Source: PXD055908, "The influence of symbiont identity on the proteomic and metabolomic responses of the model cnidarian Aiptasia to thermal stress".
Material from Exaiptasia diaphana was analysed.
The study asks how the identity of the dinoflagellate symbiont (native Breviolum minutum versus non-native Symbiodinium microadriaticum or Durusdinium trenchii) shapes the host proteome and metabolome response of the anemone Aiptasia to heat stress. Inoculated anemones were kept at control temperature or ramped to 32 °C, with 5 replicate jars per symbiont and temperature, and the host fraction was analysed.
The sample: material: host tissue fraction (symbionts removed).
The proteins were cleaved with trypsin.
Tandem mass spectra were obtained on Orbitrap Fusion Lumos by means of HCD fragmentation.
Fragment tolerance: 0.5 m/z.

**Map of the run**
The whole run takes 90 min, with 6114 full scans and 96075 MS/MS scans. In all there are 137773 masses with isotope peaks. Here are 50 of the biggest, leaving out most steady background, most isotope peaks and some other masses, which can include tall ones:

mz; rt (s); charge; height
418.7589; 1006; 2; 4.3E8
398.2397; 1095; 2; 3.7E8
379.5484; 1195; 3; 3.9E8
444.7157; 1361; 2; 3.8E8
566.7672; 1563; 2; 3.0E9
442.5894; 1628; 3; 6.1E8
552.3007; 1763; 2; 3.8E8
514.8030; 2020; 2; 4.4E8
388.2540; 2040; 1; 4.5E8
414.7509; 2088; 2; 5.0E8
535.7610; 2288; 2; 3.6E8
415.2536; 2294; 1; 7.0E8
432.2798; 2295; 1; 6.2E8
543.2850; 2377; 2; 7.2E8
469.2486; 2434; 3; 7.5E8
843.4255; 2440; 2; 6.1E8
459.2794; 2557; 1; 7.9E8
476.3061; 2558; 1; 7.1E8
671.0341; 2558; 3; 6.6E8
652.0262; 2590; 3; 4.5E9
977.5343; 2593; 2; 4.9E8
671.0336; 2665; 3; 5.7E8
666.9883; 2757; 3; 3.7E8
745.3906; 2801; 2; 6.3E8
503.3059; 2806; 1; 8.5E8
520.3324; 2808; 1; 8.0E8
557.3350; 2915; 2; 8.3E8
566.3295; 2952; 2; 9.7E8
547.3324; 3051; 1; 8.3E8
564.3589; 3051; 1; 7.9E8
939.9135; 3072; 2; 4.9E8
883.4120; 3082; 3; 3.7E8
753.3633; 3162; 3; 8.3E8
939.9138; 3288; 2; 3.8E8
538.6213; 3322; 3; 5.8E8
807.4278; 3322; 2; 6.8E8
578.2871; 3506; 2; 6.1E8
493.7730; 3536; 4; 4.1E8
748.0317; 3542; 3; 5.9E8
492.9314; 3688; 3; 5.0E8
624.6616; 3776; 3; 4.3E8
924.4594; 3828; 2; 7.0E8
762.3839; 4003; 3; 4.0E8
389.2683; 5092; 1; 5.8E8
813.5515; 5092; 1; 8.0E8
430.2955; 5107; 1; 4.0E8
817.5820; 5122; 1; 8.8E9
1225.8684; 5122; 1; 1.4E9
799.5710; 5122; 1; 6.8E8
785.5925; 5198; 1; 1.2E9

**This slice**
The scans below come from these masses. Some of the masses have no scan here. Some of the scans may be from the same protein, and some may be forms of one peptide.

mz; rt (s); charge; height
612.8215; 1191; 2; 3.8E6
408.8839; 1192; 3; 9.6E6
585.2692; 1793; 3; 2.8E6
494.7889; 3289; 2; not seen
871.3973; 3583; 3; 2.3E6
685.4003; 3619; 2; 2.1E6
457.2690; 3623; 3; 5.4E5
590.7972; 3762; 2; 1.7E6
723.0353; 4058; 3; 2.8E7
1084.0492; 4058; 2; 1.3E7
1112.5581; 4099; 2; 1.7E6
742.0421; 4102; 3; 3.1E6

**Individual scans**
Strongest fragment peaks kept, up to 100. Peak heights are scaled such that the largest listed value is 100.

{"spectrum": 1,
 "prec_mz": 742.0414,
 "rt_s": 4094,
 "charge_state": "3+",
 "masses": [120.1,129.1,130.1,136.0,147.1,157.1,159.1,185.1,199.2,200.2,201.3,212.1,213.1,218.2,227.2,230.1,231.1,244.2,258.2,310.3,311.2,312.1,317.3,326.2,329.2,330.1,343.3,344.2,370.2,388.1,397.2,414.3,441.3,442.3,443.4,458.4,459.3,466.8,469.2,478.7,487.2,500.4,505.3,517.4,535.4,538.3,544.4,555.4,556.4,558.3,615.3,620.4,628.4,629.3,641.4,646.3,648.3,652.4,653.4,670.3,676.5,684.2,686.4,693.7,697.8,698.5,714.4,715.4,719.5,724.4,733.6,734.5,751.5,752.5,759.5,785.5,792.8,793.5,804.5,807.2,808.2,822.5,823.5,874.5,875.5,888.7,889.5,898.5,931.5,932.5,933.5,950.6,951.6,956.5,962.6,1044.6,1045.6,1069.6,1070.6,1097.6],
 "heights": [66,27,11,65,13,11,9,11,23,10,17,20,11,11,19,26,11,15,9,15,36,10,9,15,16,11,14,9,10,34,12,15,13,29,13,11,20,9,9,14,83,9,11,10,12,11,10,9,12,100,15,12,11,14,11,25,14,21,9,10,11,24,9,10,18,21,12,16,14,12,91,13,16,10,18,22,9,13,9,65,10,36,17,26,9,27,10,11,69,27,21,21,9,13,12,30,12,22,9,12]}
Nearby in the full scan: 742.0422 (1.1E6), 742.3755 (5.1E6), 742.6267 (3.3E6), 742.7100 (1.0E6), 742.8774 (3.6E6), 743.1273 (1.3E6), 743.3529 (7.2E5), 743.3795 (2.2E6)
Match: [+57.0215]-ATVLLDDINDFQAVNEVYK - probable, 85%
Protein: Uncharacterized protein (A0A913WT82)
Fragment annotation: 120.1 = F immonium; 129.1 = b1; 136.0 = Y immonium; 147.1 = y1; 230.1 = b2; 310.3 = y2; 311.2 = b3-H2O; 329.2 = b3; 442.3 = b4; 538.3 = y4; 555.4 = b5; 652.4 = y5; 653.4 = y5 isotope; 751.5 = y6; 752.5 = y6 isotope; 785.5 = b7; 822.5 = y7; 823.5 = y7 isotope; 898.5 = b8; 950.6 = y8; 951.6 = y8 isotope; 1097.6 = y9

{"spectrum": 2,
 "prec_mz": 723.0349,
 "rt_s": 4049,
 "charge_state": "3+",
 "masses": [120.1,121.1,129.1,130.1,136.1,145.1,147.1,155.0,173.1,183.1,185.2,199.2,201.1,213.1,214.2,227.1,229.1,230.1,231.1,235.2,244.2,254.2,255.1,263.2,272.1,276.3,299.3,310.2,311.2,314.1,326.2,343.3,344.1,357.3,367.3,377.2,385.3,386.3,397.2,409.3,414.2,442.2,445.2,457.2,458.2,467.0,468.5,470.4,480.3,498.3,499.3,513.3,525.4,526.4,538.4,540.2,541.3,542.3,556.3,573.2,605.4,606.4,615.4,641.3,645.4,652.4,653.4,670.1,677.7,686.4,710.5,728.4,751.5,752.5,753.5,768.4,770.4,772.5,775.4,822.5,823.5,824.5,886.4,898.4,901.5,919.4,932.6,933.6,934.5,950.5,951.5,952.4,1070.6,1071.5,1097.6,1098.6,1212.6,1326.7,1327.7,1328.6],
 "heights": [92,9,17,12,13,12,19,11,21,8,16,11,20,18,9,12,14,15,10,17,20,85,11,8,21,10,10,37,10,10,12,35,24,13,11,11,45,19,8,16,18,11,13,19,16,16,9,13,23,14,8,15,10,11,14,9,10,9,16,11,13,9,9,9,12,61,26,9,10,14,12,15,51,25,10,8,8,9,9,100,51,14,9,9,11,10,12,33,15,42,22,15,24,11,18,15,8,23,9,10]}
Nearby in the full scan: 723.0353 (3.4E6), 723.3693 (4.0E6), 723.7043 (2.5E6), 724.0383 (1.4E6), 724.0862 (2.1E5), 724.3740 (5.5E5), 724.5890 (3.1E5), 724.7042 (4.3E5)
Relative to scan 1, the neutral mass is about 57.02 Da lighter. The peaks in common include that scan's y1, y2, y4, y5, y6, y7, y8 and y9. Shifted by that mass: scan 1's b2 to 173.1, b3 to 272.1, b4 to 385.3, b5 to 498.3, b7 to 728.4.
Match: ATVLLDDINDFQAVNEVYK - secure, 99%
Protein: Uncharacterized protein (A0A913WT82)
Fragment annotation: 120.1 = F immonium; 129.1 = y1-H2O; 136.1 = Y immonium; 147.1 = y1; 173.1 = b2; 244.2 = a3; 254.2 = b3-H2O; 272.1 = b3; 310.2 = y2; 357.3 = a4; 367.3 = b4-H2O; 385.3 = b4; 409.3 = y3; 470.4 = a5; 480.3 = b5-H2O; 498.3 = b5; 538.4 = y4; 652.4 = y5; 653.4 = y5 isotope; 710.5 = b7-H2O; 728.4 = b7; 751.5 = y6; 752.5 = y6 isotope; 822.5 = y7; 823.5 = y7 isotope; 950.5 = y8; 951.5 = y8 isotope; 1070.6 = b10; 1071.5 = b10 isotope; 1097.6 = y9; 1098.6 = y9 isotope; 1212.6 = y10; 1326.7 = y11; 1327.7 = y11 isotope

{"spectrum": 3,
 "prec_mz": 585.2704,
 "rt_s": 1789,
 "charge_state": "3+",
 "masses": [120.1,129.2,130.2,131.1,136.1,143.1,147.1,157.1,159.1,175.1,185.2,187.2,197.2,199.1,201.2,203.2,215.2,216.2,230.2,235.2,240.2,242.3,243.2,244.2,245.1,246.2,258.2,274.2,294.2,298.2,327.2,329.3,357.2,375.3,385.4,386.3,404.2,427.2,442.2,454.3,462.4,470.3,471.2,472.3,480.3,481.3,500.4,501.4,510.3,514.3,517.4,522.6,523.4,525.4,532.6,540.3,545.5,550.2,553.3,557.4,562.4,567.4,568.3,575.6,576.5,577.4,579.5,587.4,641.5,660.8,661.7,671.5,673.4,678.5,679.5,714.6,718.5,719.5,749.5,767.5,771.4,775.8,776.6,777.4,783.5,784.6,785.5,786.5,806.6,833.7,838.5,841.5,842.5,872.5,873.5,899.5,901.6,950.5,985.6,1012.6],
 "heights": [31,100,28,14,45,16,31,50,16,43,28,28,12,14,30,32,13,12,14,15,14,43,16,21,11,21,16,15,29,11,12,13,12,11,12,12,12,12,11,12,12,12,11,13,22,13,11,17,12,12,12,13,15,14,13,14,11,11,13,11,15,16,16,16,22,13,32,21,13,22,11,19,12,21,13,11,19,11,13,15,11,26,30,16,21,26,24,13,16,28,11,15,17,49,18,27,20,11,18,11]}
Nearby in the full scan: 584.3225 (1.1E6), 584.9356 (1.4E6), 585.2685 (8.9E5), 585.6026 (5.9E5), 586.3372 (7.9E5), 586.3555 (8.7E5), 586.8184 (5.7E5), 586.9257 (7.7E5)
Match: no confident match

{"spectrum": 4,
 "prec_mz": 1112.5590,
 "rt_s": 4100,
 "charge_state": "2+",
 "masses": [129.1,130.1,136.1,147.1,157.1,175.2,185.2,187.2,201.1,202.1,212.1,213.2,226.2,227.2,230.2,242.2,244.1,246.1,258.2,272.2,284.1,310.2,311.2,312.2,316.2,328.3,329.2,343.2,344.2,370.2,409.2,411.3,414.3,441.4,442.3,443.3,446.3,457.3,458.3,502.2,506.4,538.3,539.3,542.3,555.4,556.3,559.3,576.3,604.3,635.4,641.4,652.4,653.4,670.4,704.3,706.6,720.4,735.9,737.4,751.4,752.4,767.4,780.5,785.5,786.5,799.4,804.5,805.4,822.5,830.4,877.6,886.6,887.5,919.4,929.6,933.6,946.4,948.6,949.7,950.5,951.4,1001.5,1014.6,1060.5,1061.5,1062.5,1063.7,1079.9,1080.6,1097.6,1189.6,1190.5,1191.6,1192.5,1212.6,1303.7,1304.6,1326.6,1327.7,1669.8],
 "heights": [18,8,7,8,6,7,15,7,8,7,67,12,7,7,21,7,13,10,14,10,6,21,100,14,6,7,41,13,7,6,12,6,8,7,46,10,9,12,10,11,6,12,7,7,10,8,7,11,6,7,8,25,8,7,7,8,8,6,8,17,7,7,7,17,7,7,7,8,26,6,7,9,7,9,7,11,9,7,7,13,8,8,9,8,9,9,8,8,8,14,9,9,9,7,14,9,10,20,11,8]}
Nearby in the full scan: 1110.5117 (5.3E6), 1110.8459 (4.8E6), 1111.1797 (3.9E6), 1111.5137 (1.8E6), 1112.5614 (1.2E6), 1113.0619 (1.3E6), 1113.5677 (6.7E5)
The same neutral mass as scan 1, at another charge and at about the same time. The peaks in common include that scan's b7, y1, y2, y4, y6, y7, y8 and y9.
Match: [+57.0215]-ATVLLDDINDFQAVNEVYK - probable, 85%
Protein: Uncharacterized protein (A0A913WT82)
Fragment annotation: 129.1 = b1; 136.1 = Y immonium; 147.1 = y1; 212.1 = b2-H2O; 230.2 = b2; 310.2 = y2; 311.2 = b3-H2O; 329.2 = b3; 409.2 = y3; 414.3 = a4; 442.3 = b4; 443.3 = b4 isotope; 538.3 = y4; 555.4 = b5; 635.4 = y5-NH3; 652.4 = y5 or b6-H2O; 670.4 = b6; 720.4 = y12 2+; 751.4 = y6; 752.4 = y6 isotope; 767.4 = b7-H2O; 785.5 = b7; 786.5 = b7 isotope; 804.5 = y7-H2O; 805.4 = y7-NH3; 822.5 = y7; 933.6 = y8-NH3; 948.6 = y16 2+; 950.5 = y8; 951.4 = y8 isotope; 1080.6 = y9-NH3; 1097.6 = y9; 1212.6 = y10; 1326.6 = y11; 1327.7 = y11 isotope; 1669.8 = y14

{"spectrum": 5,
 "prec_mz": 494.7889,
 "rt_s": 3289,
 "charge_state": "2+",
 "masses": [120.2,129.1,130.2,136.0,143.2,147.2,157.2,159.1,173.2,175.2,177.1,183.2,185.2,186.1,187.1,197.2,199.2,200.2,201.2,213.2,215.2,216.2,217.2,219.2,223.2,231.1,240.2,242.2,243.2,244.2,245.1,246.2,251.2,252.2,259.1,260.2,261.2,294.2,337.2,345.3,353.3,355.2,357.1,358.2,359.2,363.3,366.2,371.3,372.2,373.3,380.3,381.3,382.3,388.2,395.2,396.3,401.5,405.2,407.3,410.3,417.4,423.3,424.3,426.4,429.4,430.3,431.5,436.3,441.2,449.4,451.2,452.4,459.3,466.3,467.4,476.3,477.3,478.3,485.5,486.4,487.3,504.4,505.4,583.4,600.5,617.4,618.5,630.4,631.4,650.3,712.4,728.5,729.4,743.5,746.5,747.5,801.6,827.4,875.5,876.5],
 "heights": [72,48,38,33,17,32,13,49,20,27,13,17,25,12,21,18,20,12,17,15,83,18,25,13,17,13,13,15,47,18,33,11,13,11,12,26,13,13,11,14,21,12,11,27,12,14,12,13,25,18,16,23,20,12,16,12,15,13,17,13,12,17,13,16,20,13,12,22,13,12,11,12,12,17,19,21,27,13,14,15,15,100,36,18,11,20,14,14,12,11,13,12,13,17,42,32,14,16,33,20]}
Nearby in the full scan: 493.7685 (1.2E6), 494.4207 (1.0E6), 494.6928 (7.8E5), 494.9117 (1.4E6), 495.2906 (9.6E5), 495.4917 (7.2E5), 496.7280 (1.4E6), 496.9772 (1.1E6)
Match: LEEIPFLK - probable, 95%
Protein: Eukaryotic translation initiation factor 3 subunit A (A0A913WPL8)
Fragment annotation: 120.2 = F immonium; 129.1 = y1-H2O; 147.2 = y1; 215.2 = a2; 242.2 = y2-H2O; 243.2 = b2; 260.2 = y2; 372.2 = b3; 407.3 = y3; 504.4 = y4; 505.4 = y4 isotope; 617.4 = y5; 728.5 = y6-H2O; 746.5 = y6; 875.5 = y7; 876.5 = y7 isotope

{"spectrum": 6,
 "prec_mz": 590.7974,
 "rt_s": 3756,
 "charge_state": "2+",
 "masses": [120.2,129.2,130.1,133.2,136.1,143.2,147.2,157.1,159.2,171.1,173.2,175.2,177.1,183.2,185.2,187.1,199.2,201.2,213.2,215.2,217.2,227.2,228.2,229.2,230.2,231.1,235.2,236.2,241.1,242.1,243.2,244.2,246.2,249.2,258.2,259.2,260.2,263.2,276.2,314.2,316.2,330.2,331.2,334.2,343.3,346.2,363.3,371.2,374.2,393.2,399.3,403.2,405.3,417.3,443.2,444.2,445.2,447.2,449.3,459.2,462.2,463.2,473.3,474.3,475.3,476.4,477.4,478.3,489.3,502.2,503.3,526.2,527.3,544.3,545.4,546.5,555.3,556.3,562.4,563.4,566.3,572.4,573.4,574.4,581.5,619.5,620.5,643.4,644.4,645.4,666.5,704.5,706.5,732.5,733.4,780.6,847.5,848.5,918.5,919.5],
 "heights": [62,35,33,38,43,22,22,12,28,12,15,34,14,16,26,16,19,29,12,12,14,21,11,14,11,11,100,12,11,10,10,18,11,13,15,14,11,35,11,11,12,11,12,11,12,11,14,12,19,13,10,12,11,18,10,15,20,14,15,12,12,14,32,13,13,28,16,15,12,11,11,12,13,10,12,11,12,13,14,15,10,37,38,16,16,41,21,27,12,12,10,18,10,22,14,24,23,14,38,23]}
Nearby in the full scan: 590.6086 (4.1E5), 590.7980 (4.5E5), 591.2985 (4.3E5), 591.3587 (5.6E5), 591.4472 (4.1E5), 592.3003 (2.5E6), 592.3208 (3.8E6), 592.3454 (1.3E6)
Match: DFADLPEFVK - secure, 98%
Protein: Lon protease homolog, mitochondrial (A0A913XI83)
Fragment annotation: 120.2 = F immonium; 129.2 = y1-H2O; 147.2 = y1; 229.2 = y2-NH3; 235.2 = a2; 246.2 = y2; 263.2 = b2; 316.2 = b3-H2O; 334.2 = b3; 393.2 = y3; 449.3 = b4; 544.3 = b5-H2O; 619.5 = y5; 620.5 = y5 isotope; 732.5 = y6; 733.4 = y6 isotope; 847.5 = y7; 848.5 = y7 isotope; 918.5 = y8; 919.5 = y8 isotope

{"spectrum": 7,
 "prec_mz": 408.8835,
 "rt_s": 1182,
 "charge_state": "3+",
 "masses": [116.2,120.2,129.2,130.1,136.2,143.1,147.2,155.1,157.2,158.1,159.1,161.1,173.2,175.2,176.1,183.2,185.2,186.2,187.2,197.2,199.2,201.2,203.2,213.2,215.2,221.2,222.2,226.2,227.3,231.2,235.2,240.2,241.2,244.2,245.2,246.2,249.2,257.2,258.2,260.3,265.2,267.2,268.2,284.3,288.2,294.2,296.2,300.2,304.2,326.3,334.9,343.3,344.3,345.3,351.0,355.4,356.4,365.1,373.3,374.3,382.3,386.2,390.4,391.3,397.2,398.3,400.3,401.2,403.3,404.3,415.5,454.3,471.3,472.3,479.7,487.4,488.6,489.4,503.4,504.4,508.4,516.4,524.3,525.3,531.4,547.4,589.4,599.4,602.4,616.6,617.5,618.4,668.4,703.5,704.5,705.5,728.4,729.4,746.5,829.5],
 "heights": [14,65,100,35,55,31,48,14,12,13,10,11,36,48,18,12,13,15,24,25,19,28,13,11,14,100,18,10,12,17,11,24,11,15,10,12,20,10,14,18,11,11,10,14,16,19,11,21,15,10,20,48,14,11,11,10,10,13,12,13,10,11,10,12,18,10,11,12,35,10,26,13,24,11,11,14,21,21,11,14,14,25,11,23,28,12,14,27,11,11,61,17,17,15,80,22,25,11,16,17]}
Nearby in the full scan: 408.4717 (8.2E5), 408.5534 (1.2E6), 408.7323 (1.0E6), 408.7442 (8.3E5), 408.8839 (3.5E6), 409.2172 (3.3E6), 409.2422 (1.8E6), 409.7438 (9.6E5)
Match: TFFTEKQPAR - secure, 99%
Protein: Uncharacterized protein (A0A913WT82)
Fragment annotation: 120.2 = F immonium; 157.2 = y1-H2O; 175.2 = y1; 221.2 = a2; 231.2 = b2-H2O; 246.2 = y2; 249.2 = b2; 300.2 = y5 2+; 343.3 = y3; 403.3 = precursor-H2O 3+; 415.5 = y7 2+; 454.3 = y4-NH3; 471.3 = y4; 472.3 = y4 isotope; 599.4 = y5; 728.4 = y6; 729.4 = y6 isotope; 829.5 = y7

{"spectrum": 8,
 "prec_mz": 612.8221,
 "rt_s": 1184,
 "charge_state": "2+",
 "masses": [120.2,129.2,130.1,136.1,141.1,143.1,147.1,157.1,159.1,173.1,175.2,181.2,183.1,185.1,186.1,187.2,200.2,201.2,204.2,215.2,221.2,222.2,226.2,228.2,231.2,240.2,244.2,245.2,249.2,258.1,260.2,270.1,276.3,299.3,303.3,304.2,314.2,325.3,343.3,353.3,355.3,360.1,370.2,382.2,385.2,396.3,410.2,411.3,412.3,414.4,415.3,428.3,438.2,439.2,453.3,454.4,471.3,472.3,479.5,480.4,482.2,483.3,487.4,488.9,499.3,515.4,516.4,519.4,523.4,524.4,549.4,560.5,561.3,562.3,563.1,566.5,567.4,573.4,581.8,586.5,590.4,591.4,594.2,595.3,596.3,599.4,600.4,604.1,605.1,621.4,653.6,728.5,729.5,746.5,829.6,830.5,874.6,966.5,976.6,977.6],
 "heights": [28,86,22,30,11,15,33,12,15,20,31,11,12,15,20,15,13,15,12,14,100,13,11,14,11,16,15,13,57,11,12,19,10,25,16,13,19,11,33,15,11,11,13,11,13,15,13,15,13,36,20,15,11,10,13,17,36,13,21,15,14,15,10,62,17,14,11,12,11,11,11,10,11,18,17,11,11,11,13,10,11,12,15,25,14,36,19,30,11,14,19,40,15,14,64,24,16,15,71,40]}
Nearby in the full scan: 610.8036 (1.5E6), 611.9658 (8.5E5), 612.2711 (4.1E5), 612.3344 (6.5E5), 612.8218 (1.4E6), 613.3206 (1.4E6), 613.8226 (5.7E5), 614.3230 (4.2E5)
The same neutral mass as scan 7, at another charge and at about the same time. Shared peaks include scan 7's b2, y1, y3, y4, y5, y6 and y7.
Match: TFFTEKQPAR - secure, 99%
Protein: Uncharacterized protein (A0A913WT82)
Fragment annotation: 120.2 = F immonium; 157.1 = y1-H2O; 175.2 = y1; 221.2 = a2; 228.2 = y2-H2O; 231.2 = b2-H2O; 249.2 = b2; 325.3 = y3-H2O; 343.3 = y3; 396.3 = b3; 453.3 = y4-H2O; 471.3 = y4; 472.3 = y4 isotope; 488.9 = y8 2+; 599.4 = y5; 600.4 = y5 isotope; 604.1 = precursor-H2O 2+; 728.5 = y6; 729.5 = y6 isotope; 829.6 = y7; 830.5 = y7 isotope; 976.6 = y8; 977.6 = y8 isotope

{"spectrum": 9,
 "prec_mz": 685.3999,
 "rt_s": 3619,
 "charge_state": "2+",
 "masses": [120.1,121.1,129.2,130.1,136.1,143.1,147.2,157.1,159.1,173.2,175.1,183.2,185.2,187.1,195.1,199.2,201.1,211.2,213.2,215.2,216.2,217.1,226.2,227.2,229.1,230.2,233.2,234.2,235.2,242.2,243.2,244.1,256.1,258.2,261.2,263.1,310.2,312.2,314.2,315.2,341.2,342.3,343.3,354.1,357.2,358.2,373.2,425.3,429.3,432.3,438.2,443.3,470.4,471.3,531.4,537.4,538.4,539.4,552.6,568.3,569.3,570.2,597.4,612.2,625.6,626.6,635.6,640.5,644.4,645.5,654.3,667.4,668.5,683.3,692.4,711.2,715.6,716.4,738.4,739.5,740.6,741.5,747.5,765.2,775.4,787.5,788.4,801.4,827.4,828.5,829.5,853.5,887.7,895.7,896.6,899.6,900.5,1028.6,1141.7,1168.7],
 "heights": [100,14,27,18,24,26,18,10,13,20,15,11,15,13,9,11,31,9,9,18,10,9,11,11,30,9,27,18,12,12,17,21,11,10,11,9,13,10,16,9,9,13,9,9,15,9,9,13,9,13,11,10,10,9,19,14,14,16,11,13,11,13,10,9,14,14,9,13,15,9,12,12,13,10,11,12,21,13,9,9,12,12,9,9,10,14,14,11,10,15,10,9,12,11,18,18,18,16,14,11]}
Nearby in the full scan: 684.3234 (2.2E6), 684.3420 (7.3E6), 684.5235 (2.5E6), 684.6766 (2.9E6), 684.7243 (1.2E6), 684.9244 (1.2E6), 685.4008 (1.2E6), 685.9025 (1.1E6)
Match: VEIEAIAIVGEVK - secure, 99%
Protein: Uncharacterized protein (A0A913WT82)
Fragment annotation: 129.2 = y1-H2O; 147.2 = y1; 201.1 = a2; 211.2 = b2-H2O; 229.1 = b2; 314.2 = a3; 342.3 = b3; 432.3 = y4; 443.3 = a4; 531.4 = y5; 644.4 = y6; 715.6 = y7; 716.4 = y7 isotope; 828.5 = y8; 829.5 = y8 isotope; 899.6 = y9; 1028.6 = y10; 1141.7 = y11

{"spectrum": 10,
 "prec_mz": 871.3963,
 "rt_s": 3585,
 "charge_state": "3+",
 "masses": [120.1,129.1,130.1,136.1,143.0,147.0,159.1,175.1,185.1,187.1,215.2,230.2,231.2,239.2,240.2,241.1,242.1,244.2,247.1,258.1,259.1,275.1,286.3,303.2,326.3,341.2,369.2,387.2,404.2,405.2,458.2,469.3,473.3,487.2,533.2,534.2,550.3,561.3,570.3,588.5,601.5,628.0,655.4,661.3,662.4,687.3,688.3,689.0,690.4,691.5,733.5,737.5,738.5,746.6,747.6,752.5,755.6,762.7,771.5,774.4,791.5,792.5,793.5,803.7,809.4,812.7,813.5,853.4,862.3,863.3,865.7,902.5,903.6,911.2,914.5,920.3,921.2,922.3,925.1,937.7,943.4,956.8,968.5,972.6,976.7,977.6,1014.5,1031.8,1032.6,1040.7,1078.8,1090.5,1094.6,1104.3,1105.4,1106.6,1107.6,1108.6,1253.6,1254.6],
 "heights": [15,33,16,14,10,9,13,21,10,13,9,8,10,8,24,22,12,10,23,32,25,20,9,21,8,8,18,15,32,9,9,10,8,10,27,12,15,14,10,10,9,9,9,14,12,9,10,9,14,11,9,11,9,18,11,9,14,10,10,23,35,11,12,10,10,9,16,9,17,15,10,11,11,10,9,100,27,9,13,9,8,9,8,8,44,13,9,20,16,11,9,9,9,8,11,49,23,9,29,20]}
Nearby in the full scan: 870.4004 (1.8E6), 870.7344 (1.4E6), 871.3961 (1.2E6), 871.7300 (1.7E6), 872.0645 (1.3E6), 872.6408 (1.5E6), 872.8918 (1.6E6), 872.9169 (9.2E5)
Match: [-17.0265]-QYEEQIVDDQKFWETEEEKR - secure, 99%
Protein: Eukaryotic translation initiation factor 3 subunit A (A0A913WPL8)
Fragment annotation: 120.1 = F immonium; 136.1 = Y immonium; 159.1 = W immonium; 175.1 = y1; 247.1 = a2; 258.1 = b2-NH3; 275.1 = b2; 286.3 = y2-NH3; 303.2 = y2; 387.2 = b3-NH3; 404.2 = b3; 405.2 = b3 isotope; 533.2 = b4; 534.2 = b4 isotope; 561.3 = y4; 661.3 = b5; 690.4 = y5; 755.6 = y11 2+; 774.4 = b6; 791.5 = y6; 792.5 = y6 isotope; 865.7 = precursor-H2O 3+; 902.5 = y7-H2O or b14-H2O 2+; 920.3 = y14 2+ or y7; 976.7 = y15 2+; 1040.7 = y16 2+; 1106.6 = y8; 1107.6 = y8 isotope; 1253.6 = y9; 1254.6 = y9 isotope

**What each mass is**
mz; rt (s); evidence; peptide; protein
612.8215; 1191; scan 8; TFFTEKQPAR; Uncharacterized protein (A0A913WT82)
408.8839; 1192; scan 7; TFFTEKQPAR; Uncharacterized protein (A0A913WT82)
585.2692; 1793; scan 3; unassigned; -
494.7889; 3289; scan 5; LEEIPFLK; Eukaryotic translation initiation factor 3 subunit A (A0A913WPL8)
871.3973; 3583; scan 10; [-17.0265]-QYEEQIVDDQKFWETEEEKR; Eukaryotic translation initiation factor 3 subunit A (A0A913WPL8)
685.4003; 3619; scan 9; VEIEAIAIVGEVK; Uncharacterized protein (A0A913WT82)
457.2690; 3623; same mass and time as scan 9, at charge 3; VEIEAIAIVGEVK; Uncharacterized protein (A0A913WT82)
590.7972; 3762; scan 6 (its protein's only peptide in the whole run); DFADLPEFVK; Lon protease homolog, mitochondrial (A0A913XI83) (rests on one peptide)
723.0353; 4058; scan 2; ATVLLDDINDFQAVNEVYK; Uncharacterized protein (A0A913WT82)
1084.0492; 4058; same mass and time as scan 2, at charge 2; ATVLLDDINDFQAVNEVYK; Uncharacterized protein (A0A913WT82)
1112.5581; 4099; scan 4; [+57.0215]-ATVLLDDINDFQAVNEVYK; Uncharacterized protein (A0A913WT82)
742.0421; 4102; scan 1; [+57.0215]-ATVLLDDINDFQAVNEVYK; Uncharacterized protein (A0A913WT82)

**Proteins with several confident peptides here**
- Scans 1, 2, 4, 7, 8 and 9: 3 peptides of Uncharacterized protein (A0A913WT82). These scans cover residues 86-114 and 128-140 of its 142 residues.
- Scans 5 and 10: 2 peptides of Eukaryotic translation initiation factor 3 subunit A (A0A913WPL8). These scans cover residues 705-712 and 714-733 of its 1187 residues.